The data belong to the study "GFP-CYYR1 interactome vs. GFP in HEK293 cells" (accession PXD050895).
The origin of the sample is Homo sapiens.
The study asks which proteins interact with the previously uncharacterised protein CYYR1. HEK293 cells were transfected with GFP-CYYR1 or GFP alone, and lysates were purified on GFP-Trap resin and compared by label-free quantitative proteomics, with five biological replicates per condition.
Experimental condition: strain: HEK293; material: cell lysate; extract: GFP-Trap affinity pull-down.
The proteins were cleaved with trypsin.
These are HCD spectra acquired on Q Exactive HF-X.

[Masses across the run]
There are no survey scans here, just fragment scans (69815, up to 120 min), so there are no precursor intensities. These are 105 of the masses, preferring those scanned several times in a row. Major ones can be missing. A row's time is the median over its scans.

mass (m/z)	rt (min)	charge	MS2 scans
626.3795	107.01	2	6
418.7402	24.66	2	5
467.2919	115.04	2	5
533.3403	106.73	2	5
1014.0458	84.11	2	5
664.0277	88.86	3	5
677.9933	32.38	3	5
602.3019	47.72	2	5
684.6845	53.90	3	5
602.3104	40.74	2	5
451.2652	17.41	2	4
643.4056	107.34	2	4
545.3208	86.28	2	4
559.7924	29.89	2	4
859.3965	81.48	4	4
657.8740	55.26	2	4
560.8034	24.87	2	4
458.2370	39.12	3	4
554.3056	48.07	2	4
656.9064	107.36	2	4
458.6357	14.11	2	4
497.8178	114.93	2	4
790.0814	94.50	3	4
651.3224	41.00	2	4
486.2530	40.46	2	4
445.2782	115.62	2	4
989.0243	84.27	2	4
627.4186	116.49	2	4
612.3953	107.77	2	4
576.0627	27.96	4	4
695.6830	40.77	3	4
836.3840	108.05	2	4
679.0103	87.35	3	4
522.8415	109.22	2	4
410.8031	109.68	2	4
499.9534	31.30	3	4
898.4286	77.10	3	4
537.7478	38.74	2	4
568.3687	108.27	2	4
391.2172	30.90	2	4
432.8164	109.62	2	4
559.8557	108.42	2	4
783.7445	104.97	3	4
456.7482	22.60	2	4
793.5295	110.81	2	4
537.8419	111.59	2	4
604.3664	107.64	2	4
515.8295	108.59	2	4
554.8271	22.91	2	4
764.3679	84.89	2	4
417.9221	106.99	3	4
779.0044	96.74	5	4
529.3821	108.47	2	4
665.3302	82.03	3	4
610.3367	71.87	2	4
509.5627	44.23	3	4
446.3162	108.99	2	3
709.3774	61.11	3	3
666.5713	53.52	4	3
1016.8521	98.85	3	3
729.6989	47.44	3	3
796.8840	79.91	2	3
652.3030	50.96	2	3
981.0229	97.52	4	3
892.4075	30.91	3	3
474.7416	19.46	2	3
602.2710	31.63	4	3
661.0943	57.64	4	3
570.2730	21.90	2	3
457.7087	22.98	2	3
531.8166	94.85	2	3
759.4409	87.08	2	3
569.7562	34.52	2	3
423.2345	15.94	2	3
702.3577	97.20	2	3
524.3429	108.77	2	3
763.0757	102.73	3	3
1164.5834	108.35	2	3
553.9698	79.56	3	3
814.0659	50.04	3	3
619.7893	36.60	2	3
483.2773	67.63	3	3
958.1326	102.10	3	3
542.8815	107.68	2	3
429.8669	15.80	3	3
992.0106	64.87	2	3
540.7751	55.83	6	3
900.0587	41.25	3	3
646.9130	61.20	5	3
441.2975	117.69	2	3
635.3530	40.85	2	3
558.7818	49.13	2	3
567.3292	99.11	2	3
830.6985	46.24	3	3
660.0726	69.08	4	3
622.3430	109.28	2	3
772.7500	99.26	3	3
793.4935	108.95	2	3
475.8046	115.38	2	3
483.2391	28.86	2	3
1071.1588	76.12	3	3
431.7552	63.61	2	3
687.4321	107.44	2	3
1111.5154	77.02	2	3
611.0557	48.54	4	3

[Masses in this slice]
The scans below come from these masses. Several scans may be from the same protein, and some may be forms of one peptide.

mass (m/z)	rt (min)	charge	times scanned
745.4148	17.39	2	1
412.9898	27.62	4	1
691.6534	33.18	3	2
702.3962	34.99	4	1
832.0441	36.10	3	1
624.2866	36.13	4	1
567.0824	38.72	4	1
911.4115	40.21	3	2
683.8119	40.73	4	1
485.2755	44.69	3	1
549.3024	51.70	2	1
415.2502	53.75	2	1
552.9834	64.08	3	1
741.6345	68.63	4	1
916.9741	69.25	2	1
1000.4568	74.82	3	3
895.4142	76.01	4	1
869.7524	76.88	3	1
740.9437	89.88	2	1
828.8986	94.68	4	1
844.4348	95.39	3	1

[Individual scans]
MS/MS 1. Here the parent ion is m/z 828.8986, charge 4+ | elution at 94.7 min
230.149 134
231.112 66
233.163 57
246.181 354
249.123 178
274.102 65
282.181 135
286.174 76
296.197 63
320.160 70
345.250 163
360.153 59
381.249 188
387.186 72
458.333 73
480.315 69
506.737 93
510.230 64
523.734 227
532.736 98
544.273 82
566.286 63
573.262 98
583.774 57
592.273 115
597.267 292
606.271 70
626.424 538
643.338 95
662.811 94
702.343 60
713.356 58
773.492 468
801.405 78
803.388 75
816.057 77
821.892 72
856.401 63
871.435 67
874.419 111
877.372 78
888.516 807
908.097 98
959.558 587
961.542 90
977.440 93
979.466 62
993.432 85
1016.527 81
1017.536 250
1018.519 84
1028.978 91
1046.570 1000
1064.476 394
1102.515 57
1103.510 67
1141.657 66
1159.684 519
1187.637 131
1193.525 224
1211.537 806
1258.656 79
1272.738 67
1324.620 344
Fragment annotation:
* 566.29 = y5
* 713.36 = y6
* 821.89 = y14^2
* 871.44 = y15^2
* 1028.98 = y18^2
* 1102.52 = y19^2
* 816.06 = y21^3
* 908.10 = y23^3
* 360.15 = b3-H2O
* 573.26 = b5-H2O
* 249.12 = a2
Suggested sequence: EFTNVYIKNFGEEVDDESLKELFSQFGK
Conf.: high
Runners-up: none found

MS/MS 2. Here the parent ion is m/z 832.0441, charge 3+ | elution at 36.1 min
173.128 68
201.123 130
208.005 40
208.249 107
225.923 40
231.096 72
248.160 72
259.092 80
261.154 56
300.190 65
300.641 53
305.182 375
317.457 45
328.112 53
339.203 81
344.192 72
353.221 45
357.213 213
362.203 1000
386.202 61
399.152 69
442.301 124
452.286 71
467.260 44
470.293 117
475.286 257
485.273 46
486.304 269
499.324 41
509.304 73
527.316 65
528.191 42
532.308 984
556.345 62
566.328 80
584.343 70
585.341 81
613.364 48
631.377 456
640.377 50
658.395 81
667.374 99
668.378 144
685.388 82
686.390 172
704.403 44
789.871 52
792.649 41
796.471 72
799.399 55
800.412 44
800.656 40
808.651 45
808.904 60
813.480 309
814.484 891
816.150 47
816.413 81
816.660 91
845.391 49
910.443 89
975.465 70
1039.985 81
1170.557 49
Fragment annotation:
* 261.15 = y2
* 486.30 = y4
* 1170.56 = y10
* 789.87 = y14^2
* 910.44 = y16^2
* 259.09 = b2
* 845.39 = y15-NH3^2
* 328.11 = b3-H2O
* 399.15 = b4-H2O
* 528.19 = b5-H2O
* 231.10 = a2
Suggested sequence: EESAEELQAAEHPDEVEDPKNK
Conf.: high
Runners-up: none found

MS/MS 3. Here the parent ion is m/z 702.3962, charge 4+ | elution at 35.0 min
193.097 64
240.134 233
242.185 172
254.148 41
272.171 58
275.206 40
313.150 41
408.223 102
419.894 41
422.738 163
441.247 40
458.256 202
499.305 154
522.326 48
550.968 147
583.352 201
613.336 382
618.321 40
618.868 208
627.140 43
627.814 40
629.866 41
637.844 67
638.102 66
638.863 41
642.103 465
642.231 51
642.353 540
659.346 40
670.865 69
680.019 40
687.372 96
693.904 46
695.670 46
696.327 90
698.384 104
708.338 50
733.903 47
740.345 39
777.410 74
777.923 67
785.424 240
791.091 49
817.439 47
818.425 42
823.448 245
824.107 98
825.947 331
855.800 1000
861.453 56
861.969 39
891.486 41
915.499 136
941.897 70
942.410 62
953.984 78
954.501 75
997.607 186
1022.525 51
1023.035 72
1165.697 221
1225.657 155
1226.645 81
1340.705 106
Fragment annotation:
* 785.42 = y6
* 1225.66 = y10
* 613.34 = y10^2
* 698.38 = y12^2
* 733.90 = y13^2
* 777.41 = y14^2
* 825.95 = y15^2
* 550.97 = y15^3
* 861.45 = y16^2
* 1022.53 = y19^2
* 791.09 = y22^3
* 823.45 = y23^3
* 855.80 = y24^3
* 642.10 = y24^4
* 242.19 = b2
* 817.44 = y15-NH3^2
* 313.15 = internal-PSQ
* 522.33 = internal-PPTLI
* 642.35 = y24^4+i
* 1023.04 = y19^2+i
Suggested sequence: LKPPTLIHGQAPSAGLPSQKPKEQQR
Conf.: high
Runners-up: none found

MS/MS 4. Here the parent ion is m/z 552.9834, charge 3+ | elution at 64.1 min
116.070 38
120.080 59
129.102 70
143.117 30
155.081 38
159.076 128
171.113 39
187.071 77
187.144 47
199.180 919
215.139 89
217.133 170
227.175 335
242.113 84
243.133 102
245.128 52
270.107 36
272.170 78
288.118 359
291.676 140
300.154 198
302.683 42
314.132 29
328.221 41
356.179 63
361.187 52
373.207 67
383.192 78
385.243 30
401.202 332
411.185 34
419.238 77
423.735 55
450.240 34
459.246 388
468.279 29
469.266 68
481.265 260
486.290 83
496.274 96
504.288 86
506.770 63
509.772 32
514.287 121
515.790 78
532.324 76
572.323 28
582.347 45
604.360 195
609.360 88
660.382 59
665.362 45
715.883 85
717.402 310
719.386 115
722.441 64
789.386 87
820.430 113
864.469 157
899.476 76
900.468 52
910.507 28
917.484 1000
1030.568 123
Fragment annotation:
* 604.36 = y5
* 302.68 = y5^2
* 719.39 = y6
* 820.43 = y7
* 917.48 = y8
* 459.25 = y8^2
* 1030.57 = y9
* 515.79 = y9^2
* 572.32 = y10^2
* 665.36 = y12^2
* 715.88 = y13^2
* 227.18 = b2
* 328.22 = b3
* 385.24 = b4
* 514.29 = b5
* 129.10 = y1-H2O
* 899.48 = y8-H2O
* 900.47 = y8-NH3
* 450.24 = y8-H2O^2
* 496.27 = b5-H2O
* 609.36 = b6-H2O
* 722.44 = b7-H2O
* 199.18 = a2
* 486.29 = a5
* 159.08 = internal-TG
* 187.07 = internal-GE
* 187.14 = internal-LT-CO
* 215.14 = internal-LT
* 243.13 = internal-EL
* 270.11 = internal-TGE-H2O
* 288.12 = internal-TGE
* 300.15 = internal-GEL
* 314.13 = internal-PTD
* 401.20 = internal-LTGE
Suggested sequence: LLTGELLPTDGMIRK
Conf.: very high
Runners-up: none found

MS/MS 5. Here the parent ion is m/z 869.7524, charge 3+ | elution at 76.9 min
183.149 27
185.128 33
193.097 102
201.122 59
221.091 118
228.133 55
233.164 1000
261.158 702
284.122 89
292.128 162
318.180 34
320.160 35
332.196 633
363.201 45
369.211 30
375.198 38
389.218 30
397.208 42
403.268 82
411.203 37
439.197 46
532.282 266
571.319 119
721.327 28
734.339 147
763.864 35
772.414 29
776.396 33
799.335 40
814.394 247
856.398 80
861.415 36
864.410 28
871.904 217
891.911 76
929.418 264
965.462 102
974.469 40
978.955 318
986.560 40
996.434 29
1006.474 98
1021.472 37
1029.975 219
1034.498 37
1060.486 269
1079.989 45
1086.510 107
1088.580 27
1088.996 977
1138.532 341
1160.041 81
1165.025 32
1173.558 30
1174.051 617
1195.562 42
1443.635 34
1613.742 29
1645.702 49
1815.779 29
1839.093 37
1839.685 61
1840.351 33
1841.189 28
Fragment annotation:
* 532.28 = y5
* 734.34 = y7
* 996.43 = y9
* 763.86 = y13^2
* 814.39 = y14^2
* 871.90 = y15^2
* 929.42 = y16^2
* 978.96 = y17^2
* 1060.49 = y18^2
* 1089.00 = y19^2
* 1138.53 = y20^2
* 1174.05 = y21^2
* 261.16 = b2
* 332.20 = b3
* 1079.99 = y19-H2O^2
* 1029.98 = b18-NH3^2
* 233.16 = a2
* 185.13 = internal-IA
* 193.10 = internal-GY-CO
* 221.09 = internal-GY
* 228.13 = internal-AVG
* 320.16 = internal-VGY
* 375.20 = internal-QFV
Suggested sequence: FIAVGYVDDTQFVRFDSDAASQR
Conf.: very high
Runners-up: none found

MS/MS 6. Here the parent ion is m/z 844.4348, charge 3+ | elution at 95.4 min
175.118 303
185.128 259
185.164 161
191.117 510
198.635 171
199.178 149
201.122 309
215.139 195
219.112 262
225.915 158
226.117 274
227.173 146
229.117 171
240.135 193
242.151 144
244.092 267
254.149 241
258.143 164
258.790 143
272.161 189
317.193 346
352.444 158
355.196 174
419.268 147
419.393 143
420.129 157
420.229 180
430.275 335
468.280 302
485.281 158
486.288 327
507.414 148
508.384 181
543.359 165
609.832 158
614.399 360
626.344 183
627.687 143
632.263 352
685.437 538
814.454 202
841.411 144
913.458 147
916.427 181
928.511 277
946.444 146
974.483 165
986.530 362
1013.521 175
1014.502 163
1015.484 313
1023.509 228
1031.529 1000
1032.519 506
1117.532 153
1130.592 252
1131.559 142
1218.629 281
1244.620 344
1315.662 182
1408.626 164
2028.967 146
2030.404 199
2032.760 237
Fragment annotation:
* 175.12 = y1
* 317.19 = y3
* 430.28 = y4
* 543.36 = y5
* 614.40 = y6
* 685.44 = y7
* 928.51 = y9
* 1031.53 = y10
* 1130.59 = y11
* 1244.62 = y12
* 1315.66 = y13
* 1023.51 = y21^2
* 185.13 = b2
* 272.16 = b3
* 486.29 = b5
* 1117.53 = b12
* 1013.52 = y10-H2O
* 1014.50 = y10-NH3
* 2028.97 = y21-NH3
* 254.15 = b3-H2O
* 468.28 = b5-H2O
* 199.18 = internal-LI-CO
* 201.12 = internal-SL
* 215.14 = internal-LT
* 227.17 = internal-LI
* 244.09 = internal-NE
Suggested sequence: LASLTPGFSGADVANVCNEAALIAAR
Conf.: very high
Runners-up: none found

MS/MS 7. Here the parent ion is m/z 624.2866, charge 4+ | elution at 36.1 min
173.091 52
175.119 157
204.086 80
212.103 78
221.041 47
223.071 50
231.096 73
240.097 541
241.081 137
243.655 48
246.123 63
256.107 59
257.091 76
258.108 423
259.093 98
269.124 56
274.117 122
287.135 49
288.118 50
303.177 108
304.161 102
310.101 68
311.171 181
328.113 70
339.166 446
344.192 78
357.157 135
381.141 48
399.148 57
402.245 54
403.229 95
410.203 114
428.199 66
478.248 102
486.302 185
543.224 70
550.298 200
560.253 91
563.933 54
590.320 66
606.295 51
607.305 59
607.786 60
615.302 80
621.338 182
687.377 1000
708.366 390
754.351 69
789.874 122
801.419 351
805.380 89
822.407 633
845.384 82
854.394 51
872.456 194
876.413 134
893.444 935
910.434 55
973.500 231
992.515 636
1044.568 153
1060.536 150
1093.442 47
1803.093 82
The same neutral mass as scan 2, at another charge and at about the same time. Shared peaks include scan 2's b2, y4, y14^2 and y16^2.
Fragment annotation:
* 486.30 = y4
* 243.66 = y4^2
* 754.35 = y13^2
* 789.87 = y14^2
* 910.43 = y16^2
* 607.31 = y16^3
* 259.09 = b2
* 845.38 = y15-NH3^2
* 241.08 = b2-H2O
* 328.11 = b3-H2O
* 399.15 = b4-H2O
* 231.10 = a2
Suggested sequence: EESAEELQAAEHPDEVEDPKNK
Conf.: low
Runners-up: none found
Probable co-eluting peptide: WSTANPSTVAGR (2+, m/z 623.81): y1 175.12, b2 274.12, y3 303.18, y4 402.25, y6 590.32, y7 687.38, y8 801.42, y9 872.46, y10 973.50, y11 1060.54

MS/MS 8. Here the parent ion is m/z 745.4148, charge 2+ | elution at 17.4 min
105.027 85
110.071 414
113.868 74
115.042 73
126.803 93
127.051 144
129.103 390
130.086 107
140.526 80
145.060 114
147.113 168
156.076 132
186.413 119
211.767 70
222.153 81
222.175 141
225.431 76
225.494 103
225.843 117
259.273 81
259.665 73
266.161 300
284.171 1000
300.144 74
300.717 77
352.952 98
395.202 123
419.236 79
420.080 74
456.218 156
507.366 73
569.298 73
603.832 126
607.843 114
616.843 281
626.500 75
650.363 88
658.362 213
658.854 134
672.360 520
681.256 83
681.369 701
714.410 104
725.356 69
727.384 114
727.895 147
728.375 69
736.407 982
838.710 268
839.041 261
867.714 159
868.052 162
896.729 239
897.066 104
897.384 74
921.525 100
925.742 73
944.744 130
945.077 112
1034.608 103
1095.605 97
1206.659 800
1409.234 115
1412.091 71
Fragment annotation:
* 147.11 = y1
* 284.17 = y2
* 456.22 = y4
* 569.30 = y5
* 616.84 = y11^2
* 681.37 = y12^2
* 395.20 = b3
* 921.53 = b8
* 1034.61 = b9
* 1206.66 = b11
* 603.83 = b11^2
* 672.36 = b12^2
* 129.10 = y1-H2O
* 130.09 = y1-NH3
* 266.16 = y2-H2O
* 650.36 = y6-H2O
* 607.84 = y11-H2O^2
* 736.41 = precursor-H2O^2
* 110.07 = imm. H
Suggested sequence: KEHTGRLVIGDHK
Conf.: very high
Runners-up: none found

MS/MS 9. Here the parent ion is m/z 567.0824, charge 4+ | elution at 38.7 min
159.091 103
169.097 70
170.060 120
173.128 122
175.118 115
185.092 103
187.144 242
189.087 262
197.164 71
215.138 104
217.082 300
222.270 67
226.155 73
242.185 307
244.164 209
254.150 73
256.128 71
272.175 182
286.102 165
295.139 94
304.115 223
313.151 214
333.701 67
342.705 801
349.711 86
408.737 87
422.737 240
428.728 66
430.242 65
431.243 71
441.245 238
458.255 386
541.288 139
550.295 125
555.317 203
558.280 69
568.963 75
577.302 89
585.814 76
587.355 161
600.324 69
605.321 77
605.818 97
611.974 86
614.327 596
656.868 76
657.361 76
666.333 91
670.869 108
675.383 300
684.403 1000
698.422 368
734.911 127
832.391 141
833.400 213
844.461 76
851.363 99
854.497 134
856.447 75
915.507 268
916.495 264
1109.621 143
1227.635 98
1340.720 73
Against scan 3, this peptide measures about 541.26 Da lighter. Shared peaks include scan 3's b2. Shifted by that mass, divided by the ion's charge: that scan's y6 to 244.16 (y2 here), y10 to 684.40 (y6 here), y10^2 to 342.71 (y6^2 here), y15^2 to 555.32 (y11^2 here), y24^3 to 675.38 (y20^3 here).
Fragment annotation:
* 244.16 = y2
* 587.36 = y5
* 684.40 = y6
* 342.71 = y6^2
* 854.50 = y8
* 1109.62 = y11
* 555.32 = y11^2
* 915.51 = y18^2
* 675.38 = y20^3
* 242.19 = b2
* 734.91 = b15^2
* 226.16 = y2-H2O
* 333.70 = y6-H2O^2
* 256.13 = internal-APS
* 295.14 = internal-PSQ-H2O
* 313.15 = internal-PSQ
* 441.25 = internal-PSQK
Suggested sequence: LKPPTLIHGQAPSAGLPSQKPK
Conf.: high
Runners-up: none found

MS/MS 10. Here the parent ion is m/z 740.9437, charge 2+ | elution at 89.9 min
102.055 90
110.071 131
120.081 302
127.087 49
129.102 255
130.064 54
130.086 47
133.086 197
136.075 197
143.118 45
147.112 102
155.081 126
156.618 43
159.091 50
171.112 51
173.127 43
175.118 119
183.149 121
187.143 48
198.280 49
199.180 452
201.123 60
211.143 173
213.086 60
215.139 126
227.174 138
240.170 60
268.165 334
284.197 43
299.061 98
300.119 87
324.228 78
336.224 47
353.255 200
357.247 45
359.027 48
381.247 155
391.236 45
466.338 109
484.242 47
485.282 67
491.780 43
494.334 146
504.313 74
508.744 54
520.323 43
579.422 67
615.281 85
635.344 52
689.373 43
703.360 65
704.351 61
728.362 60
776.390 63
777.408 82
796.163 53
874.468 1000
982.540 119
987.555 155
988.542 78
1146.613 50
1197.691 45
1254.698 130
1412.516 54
Fragment annotation:
* 147.11 = y1
* 391.24 = y3
* 504.31 = y4
* 777.41 = y7
* 874.47 = y8
* 987.56 = y9
* 1197.69 = y11
* 1254.70 = y12
* 227.17 = b2
* 284.20 = b3
* 381.25 = b4
* 494.33 = b5
* 129.10 = y1-H2O
* 130.09 = y1-NH3
* 485.28 = y9-H2O^2
* 199.18 = a2
* 353.26 = a4
* 466.34 = a5
* 268.17 = internal-LGP
* 324.23 = internal-PLL
* 484.24 = internal-PASDL
* 615.28 = internal-PASDLM
Suggested sequence: LLGPLLPASDLMLK
Conf.: very high
Runners-up: none found

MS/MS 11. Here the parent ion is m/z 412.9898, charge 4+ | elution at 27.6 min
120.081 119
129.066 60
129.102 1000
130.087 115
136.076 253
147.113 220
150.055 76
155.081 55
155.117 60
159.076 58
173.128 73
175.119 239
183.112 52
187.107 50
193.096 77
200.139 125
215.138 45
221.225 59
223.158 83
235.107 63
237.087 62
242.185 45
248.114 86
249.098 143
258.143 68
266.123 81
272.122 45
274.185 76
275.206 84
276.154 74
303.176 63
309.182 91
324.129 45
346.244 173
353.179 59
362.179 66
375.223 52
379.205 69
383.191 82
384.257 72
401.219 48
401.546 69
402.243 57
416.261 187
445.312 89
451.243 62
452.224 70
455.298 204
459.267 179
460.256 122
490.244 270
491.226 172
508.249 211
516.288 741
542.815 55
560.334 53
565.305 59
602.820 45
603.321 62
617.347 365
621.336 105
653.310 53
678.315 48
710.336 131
Fragment annotation:
* 147.11 = y1
* 275.21 = y2
* 346.24 = y3
* 445.31 = y4
* 223.16 = y4^2
* 560.33 = y5
* 617.35 = y6
* 309.18 = y6^2
* 542.82 = y11^2
* 242.19 = b2
* 565.31 = b5
* 460.26 = b9^2
* 602.82 = b12^2
* 129.10 = y1-H2O
* 130.09 = y1-NH3
* 451.24 = b9-H2O^2
* 603.32 = b12^2+i
Suggested sequence: IKGEHPGLSIGDVAKK
Conf.: very high
Runners-up: none found
Probable co-eluting peptide: QHLEITGGQVR (3+, m/z 413.23): y1 175.12, b2 266.12, y2 274.19, b3 379.21, y3 402.24, y4 459.27, b4 508.25, y5 516.29, b5 621.34

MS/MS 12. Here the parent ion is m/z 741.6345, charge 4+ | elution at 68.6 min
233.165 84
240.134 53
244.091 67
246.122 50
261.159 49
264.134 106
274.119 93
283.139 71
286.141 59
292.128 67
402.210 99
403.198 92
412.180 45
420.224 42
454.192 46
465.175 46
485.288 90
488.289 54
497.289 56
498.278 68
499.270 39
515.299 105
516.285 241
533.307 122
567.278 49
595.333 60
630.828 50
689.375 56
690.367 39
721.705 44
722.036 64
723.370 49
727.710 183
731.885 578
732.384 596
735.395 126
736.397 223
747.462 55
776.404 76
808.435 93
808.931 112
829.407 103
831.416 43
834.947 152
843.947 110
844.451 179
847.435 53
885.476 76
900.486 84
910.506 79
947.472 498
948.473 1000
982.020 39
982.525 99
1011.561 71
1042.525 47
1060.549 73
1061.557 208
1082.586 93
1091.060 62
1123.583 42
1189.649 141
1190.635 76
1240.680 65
Fragment annotation:
* 1123.58 = y10
* 630.83 = y11^2
* 834.95 = y15^2
* 885.48 = y16^2
* 1042.53 = y19^2
* 1091.06 = y20^2
* 727.71 = y20^3
* 454.19 = b5-NH3
* 567.28 = b6-NH3
Suggested sequence: ANGEVLPTPGQETPTPIHDLSASDFLKK isolated at M+1
Conf.: very low
Runners-up: AN[Deamidated]GEVLPTPGQETPTPIHDLSASDFLKK, very low
A deamidated peptide is hard to tell from a heavier isotope of the unmodified one.

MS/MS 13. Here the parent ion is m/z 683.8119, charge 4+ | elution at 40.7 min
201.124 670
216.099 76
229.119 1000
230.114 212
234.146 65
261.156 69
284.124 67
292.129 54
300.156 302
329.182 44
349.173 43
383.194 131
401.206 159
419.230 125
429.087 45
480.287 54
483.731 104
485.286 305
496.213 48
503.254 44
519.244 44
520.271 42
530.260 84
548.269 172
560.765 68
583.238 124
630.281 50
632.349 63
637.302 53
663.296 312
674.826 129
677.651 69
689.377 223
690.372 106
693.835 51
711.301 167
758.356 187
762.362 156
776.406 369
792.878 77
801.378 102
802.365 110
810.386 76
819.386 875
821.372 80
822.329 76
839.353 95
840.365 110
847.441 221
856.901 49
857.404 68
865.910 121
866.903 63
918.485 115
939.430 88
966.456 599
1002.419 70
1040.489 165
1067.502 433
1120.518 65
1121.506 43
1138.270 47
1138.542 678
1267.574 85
Fragment annotation:
* 234.15 = y2
* 349.17 = y3
* 496.21 = y4
* 583.24 = y5
* 711.30 = y6
* 839.35 = y7
* 1002.42 = y8
* 637.30 = b11^2
* 693.84 = b12^2
* 758.36 = b13^2
* 865.91 = b15^2
* 519.24 = y5-CH4SO
* 822.33 = y7-NH3
* 792.88 = b14-H2O^2
* 856.90 = b15-H2O^2
* 857.40 = b15-NH3^2
Suggested sequence: TGEEDKKINEELESQYQQSM[Oxidation]DSK
Conf.: high
Runners-up: none found

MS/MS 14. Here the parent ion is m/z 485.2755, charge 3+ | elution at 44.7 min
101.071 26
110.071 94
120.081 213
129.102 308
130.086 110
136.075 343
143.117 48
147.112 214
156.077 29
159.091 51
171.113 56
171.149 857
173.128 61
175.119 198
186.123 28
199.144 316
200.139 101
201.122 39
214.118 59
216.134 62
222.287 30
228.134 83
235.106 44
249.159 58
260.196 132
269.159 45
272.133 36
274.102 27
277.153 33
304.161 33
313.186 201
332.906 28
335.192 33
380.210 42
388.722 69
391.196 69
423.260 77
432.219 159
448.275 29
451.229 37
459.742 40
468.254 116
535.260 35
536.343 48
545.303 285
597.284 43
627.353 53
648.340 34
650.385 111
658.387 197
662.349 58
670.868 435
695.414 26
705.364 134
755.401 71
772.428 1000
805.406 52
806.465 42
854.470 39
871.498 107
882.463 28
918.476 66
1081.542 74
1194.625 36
Fragment annotation:
* 147.11 = y1
* 260.20 = y2
* 423.26 = y3
* 536.34 = y4
* 650.39 = y5
* 627.35 = y10^2
* 670.87 = y11^2
* 201.12 = b2
* 648.34 = b5
* 705.36 = b6
* 918.48 = b8
* 459.74 = b8^2
* 1194.63 = b10
* 129.10 = y1-H2O
* 130.09 = y1-NH3
* 662.35 = y11-NH3^2
* 451.23 = b8-NH3^2
* 173.13 = a2
* 391.20 = internal-NLY
* 535.26 = internal-SRYQ
* 101.07 = imm. Q
* 136.08 = imm. Y
Suggested sequence: ISRYQGVNLYIK
Conf.: very high
Runners-up: none found
Probable co-eluting peptide: VVNLLQER (2+, m/z 485.79): y1 175.12, b2 199.14, y2 304.16, b3 313.19, y3 432.22, y4 545.30, y5 658.39, y6 772.43, y7 871.50

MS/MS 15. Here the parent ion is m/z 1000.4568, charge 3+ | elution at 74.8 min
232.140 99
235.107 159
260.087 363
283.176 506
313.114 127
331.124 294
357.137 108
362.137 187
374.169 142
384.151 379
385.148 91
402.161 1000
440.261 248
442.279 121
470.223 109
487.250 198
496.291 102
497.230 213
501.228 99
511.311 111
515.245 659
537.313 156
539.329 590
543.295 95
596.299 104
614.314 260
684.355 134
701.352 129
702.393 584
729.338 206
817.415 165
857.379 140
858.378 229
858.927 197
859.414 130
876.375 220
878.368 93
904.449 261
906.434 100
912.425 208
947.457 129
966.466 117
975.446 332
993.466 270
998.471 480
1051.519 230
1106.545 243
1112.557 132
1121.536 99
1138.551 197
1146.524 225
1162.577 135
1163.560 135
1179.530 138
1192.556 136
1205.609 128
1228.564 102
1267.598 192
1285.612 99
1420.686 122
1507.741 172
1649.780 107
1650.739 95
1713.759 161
Fragment annotation: -
Suggested sequence: unassigned

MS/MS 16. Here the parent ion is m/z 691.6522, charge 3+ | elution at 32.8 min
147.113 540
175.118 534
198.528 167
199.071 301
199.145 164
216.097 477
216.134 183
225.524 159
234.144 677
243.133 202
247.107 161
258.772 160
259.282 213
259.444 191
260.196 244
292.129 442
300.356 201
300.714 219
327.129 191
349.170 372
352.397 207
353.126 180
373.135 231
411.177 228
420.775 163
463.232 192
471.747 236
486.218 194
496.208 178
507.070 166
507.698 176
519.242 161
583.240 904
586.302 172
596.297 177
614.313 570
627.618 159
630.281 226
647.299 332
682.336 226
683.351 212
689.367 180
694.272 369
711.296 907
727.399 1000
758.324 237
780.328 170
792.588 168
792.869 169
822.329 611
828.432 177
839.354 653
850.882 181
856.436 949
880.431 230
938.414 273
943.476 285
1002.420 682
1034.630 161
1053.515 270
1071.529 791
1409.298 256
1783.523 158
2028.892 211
Compared with scan 13, the neutral mass is about 659.28 Da lighter. Recurring here: that scan's y2, y3, y4, y5, y6, y7 and y8.
Fragment annotation:
* 147.11 = y1
* 234.14 = y2
* 349.17 = y3
* 496.21 = y4
* 583.24 = y5
* 711.30 = y6
* 839.35 = y7
* 1002.42 = y8
* 614.31 = b5
* 727.40 = b6
* 856.44 = b7
* 943.48 = b8
* 1071.53 = b9
* 216.13 = y2-H2O
* 519.24 = y5-CH4SO
* 647.30 = y6-CH4SO
* 694.27 = y6-NH3
* 822.33 = y7-NH3
* 411.18 = y7-H2O^2
* 938.41 = y8-CH4SO
* 596.30 = b5-H2O
* 463.23 = b8-H2O^2
* 1053.52 = b9-H2O
* 216.10 = internal-SQ
* 243.13 = internal-EL
* 292.13 = internal-QY
* 373.14 = internal-NEE
* 486.22 = internal-INEE
Suggested sequence: KINEELESQYQQSM[Oxidation]DSK
Conf.: very high
Runners-up: none found

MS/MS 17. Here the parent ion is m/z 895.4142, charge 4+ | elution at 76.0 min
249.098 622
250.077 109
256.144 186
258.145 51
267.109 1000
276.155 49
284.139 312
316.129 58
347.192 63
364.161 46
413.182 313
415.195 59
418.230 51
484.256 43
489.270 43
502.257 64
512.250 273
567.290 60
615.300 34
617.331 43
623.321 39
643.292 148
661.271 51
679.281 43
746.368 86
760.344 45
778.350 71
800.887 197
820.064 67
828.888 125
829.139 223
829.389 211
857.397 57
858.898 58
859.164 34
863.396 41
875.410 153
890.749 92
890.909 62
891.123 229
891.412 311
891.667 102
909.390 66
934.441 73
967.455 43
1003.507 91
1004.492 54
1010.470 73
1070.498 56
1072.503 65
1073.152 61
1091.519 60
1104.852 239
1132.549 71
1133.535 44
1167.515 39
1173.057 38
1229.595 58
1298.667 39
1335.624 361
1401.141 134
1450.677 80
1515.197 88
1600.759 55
Fragment annotation:
* 276.16 = y2
* 347.19 = y3
* 418.23 = y4
* 489.27 = y5
* 617.33 = y6
* 746.37 = y7
* 875.41 = y8
* 1003.51 = y9
* 502.26 = y9^2
* 1132.55 = y10
* 623.32 = y11^2
* 1600.76 = y14
* 800.89 = y14^2
* 1091.52 = y18^2
* 1173.06 = y19^2
* 1229.60 = y20^2
* 820.06 = y20^3
* 1335.62 = y22^2
* 890.75 = y22^3
* 1401.14 = y23^2
* 934.44 = y23^3
* 1450.68 = y24^2
* 967.46 = y24^3
* 1515.20 = y25^2
* 1010.47 = y25^3
* 1072.50 = y26^3
* 1104.85 = y27^3
* 828.89 = y27^4
* 267.11 = b2
* 364.16 = b3
* 679.28 = b5
* 778.35 = b6
* 909.39 = b7
* 1167.52 = b18^2
* 258.15 = y2-H2O
* 857.40 = y8-H2O
* 249.10 = b2-H2O
* 661.27 = b5-H2O
* 760.34 = b6-H2O
* 890.91 = precursor-H2O^4
* 256.14 = internal-PW-CO
* 284.14 = internal-PW
* 316.13 = internal-WE
* 413.18 = internal-PWE
* 415.20 = internal-WEV
* 512.25 = internal-PWEV
* 643.29 = internal-PWEVM
* 829.14 = y27^4+i
* 829.39 = y27^4+2i
Suggested sequence: EHPWEVMPDLYFYRDPEEIEKEEQAAAEK
Conf.: very high
Runners-up: none found

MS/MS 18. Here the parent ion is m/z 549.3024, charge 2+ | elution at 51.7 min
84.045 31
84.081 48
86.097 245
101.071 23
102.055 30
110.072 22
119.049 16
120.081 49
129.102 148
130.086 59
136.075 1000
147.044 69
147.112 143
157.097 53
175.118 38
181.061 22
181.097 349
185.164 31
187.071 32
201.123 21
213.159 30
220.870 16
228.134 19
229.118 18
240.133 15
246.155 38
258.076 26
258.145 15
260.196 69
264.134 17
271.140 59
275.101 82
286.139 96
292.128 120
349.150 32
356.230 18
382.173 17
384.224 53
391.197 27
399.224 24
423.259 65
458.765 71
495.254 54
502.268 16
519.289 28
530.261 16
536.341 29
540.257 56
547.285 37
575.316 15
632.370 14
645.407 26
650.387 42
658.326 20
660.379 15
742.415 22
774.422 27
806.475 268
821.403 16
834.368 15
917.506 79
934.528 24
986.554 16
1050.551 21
Relative to scan 14, the neutral mass is about 356.21 Da lighter. Shared peaks include scan 14's y1, y2, y3, y4 and y5. Shifted by that mass: scan 14's b5 to 292.13 (b2 here), b6 to 349.15 (b3 here).
Fragment annotation:
* 147.11 = y1
* 260.20 = y2
* 423.26 = y3
* 536.34 = y4
* 650.39 = y5
* 806.48 = y7
* 934.53 = y8
* 292.13 = b2
* 349.15 = b3
* 129.10 = y1-H2O
* 130.09 = y1-NH3
* 917.51 = y8-NH3
* 275.10 = b2-NH3
* 264.13 = a2
* 157.10 = internal-GV
* 228.13 = internal-NL
* 271.14 = internal-GVN
* 384.22 = internal-GVNL
* 391.20 = internal-NLY
* 84.05 = imm. Q-NH3
* 84.08 = imm. K-NH3
* 86.10 = imm. L/I
* 101.07 = imm. Q
* 136.08 = imm. Y
Suggested sequence: YQGVNLYIK
Conf.: very high
Runners-up: none found

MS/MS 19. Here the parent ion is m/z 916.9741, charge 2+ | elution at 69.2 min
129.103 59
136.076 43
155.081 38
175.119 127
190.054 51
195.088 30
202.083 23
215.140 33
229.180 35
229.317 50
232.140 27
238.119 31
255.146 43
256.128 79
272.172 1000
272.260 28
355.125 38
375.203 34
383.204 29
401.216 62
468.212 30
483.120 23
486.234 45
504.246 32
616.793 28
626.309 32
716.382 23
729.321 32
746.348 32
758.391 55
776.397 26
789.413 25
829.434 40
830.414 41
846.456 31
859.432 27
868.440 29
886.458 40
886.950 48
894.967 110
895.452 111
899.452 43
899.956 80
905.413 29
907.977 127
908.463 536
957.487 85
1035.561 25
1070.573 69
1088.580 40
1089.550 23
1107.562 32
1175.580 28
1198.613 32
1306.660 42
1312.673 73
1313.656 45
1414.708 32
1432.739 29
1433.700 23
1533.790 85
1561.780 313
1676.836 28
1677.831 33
Fragment annotation:
* 175.12 = y1
* 272.17 = y2
* 401.22 = y3
* 846.46 = y7
* 789.41 = y13^2
* 868.44 = y15^2
* 155.08 = b2
* 256.13 = b3
* 504.25 = b5
* 746.35 = b7
* 859.43 = b8
* 1432.74 = b13
* 1561.78 = b14
* 255.15 = y2-NH3
* 383.20 = y3-H2O
* 758.39 = y6-NH3
* 829.43 = y7-NH3
* 957.49 = y8-NH3
* 1070.57 = y9-NH3
* 1312.67 = y11-NH3
* 238.12 = b3-H2O
* 486.23 = b5-H2O
* 729.32 = b7-NH3
* 1414.71 = b13-H2O
* 1533.79 = a14
* 907.98 = precursor-H2O^2
* 908.46 = precursor-NH3^2
Suggested sequence: PGTFTNQIQAAFREPR
Conf.: very high
Runners-up: none found

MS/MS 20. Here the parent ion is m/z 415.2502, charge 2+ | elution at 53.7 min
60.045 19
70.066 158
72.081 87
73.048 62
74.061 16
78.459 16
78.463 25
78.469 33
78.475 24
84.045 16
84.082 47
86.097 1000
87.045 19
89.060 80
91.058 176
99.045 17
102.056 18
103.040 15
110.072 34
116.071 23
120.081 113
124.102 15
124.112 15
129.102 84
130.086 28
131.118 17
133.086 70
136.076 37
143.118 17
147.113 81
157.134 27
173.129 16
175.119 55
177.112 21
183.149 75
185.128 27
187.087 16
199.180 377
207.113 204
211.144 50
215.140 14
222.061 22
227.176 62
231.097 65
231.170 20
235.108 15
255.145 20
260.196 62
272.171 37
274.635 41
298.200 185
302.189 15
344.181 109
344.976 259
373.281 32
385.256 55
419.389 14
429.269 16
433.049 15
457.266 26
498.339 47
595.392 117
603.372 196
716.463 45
Fragment annotation:
* 175.12 = y1
* 272.17 = y2
* 385.26 = y3
* 498.34 = y4
* 595.39 = y5
* 298.20 = y5^2
* 235.11 = b2
* 255.15 = y2-NH3
* 60.05 = a1
* 207.11 = a2
* 183.15 = internal-PI-CO
* 199.18 = internal-II-CO
* 211.14 = internal-PI
* 227.18 = internal-II
* 70.07 = imm. P
* 86.10 = imm. L/I
* 120.08 = imm. F
Suggested sequence: SFPIIPR
Conf.: very high
Runners-up: none found

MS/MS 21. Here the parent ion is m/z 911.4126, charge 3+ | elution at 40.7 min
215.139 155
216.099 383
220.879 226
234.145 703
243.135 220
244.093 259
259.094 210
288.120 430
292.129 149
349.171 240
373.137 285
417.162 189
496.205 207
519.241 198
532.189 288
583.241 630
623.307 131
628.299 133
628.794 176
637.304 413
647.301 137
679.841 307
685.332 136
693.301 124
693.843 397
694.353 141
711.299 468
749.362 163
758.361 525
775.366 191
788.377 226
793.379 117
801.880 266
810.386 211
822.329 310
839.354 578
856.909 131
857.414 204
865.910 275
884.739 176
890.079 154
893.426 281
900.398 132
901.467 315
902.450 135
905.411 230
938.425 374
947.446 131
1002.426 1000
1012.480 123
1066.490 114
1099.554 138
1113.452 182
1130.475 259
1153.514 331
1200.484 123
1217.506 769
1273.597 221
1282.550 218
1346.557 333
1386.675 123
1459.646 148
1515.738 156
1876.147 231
The same neutral mass as scan 13, in a different charge state and at about the same time. Shared peaks include that scan's b15^2, y2, y3, y4, y5, y6, y7 and y8.
Fragment annotation:
* 234.15 = y2
* 349.17 = y3
* 496.21 = y4
* 583.24 = y5
* 292.13 = y5^2
* 711.30 = y6
* 839.35 = y7
* 1002.43 = y8
* 1130.48 = y9
* 1217.51 = y10
* 1346.56 = y11
* 1459.65 = y12
* 288.12 = b3
* 417.16 = b4
* 532.19 = b5
* 788.38 = b7
* 901.47 = b8
* 1273.60 = b11
* 637.30 = b11^2
* 1386.68 = b12
* 693.84 = b12^2
* 1515.74 = b13
* 758.36 = b13^2
* 801.88 = b14^2
* 865.91 = b15^2
* 947.45 = b16^2
* 519.24 = y5-CH4SO
* 647.30 = y6-CH4SO
* 822.33 = y7-NH3
* 1113.45 = y9-NH3
* 1153.51 = y10-CH4SO
* 1200.48 = y10-NH3
* 1282.55 = y11-CH4SO
* 628.30 = b11-H2O^2
* 628.79 = b11-NH3^2
* 685.33 = b12-NH3^2
* 749.36 = b13-H2O^2
* 793.38 = b14-NH3^2
* 856.91 = b15-H2O^2
* 938.43 = b16-H2O^2
* 1066.49 = b18-H2O^2
* 890.08 = precursor-CH4SO^3
* 905.41 = precursor-H2O^3
* 215.14 = internal-EL-CO
* 216.10 = internal-SQ
* 243.14 = internal-EL
* 244.09 = internal-NE
* 259.09 = internal-EE
* 373.14 = internal-NEE
* 857.41 = b15-H2O^2+i
Suggested sequence: TGEEDKKINEELESQYQQSM[Oxidation]DSK
Conf.: very high
Runners-up: none found

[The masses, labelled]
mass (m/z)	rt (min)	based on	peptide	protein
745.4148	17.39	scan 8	KEHTGRLVIGDHK	SMAP
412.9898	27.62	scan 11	IKGEHPGLSIGDVAKK	HMGB1 (or a close relative)
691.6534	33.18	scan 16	KINEELESQYQQSM[Oxidation]DSK	SMAP
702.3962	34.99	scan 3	LKPPTLIHGQAPSAGLPSQKPKEQQR	RANBP3
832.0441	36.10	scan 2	EESAEELQAAEHPDEVEDPKNK	SMAP
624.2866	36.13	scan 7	EESAEELQAAEHPDEVEDPKNK (uncertain)	SMAP, if the peptide is right
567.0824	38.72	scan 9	LKPPTLIHGQAPSAGLPSQKPK	RANBP3
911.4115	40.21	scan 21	TGEEDKKINEELESQYQQSM[Oxidation]DSK	SMAP
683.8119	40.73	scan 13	TGEEDKKINEELESQYQQSM[Oxidation]DSK	SMAP
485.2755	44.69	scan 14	ISRYQGVNLYIK	PABPC4
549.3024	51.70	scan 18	YQGVNLYIK	PABPC4
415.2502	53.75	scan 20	SFPIIPR	UBE3D
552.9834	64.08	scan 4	LLTGELLPTDGMIRK	ABCF2
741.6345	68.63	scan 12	ANGEVLPTPGQETPTPIHDLSASDFLKK isolated at M+1 (only a guess)	LYSMD1, if the peptide is right
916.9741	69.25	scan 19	PGTFTNQIQAAFREPR	RPSA
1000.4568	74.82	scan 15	unassigned	-
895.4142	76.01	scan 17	EHPWEVMPDLYFYRDPEEIEKEEQAAAEK	RPSA (or a close relative)
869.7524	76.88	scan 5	FIAVGYVDDTQFVRFDSDAASQR	HLA-A
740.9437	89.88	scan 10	LLGPLLPASDLMLK	GLCCI1
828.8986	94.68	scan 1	EFTNVYIKNFGEEVDDESLKELFSQFGK	PABPC4
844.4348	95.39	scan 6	LASLTPGFSGADVANVCNEAALIAAR	AFG3L2

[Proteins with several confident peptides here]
- Scans 1, 14 and 18: 3 peptides of Polyadenylate-binding protein 4 (PABPC4, Q13310). These scans cover residues 189-216 and 288-299 of its 644 residues.
- Scans 2, 8, 13, 16 and 21: 4 peptides of Small acidic protein (SMAP, O00193). These scans cover residues 50-62, 69-91 and 145-166 of its 183 residues. Scan 7 may belong here too.
- Scans 3 and 9: 2 peptides of Ran-binding protein 3 (RANBP3, Q9H6Z4). These scans cover residues 144-169 of its 567 residues.
- Scans 17 and 19: 2 peptides of Small ribosomal subunit protein uS2 (RPSA, P08865). These scans cover residues 105-120 and 192-220 of its 295 residues. 1 of the peptides could also come from a close relative.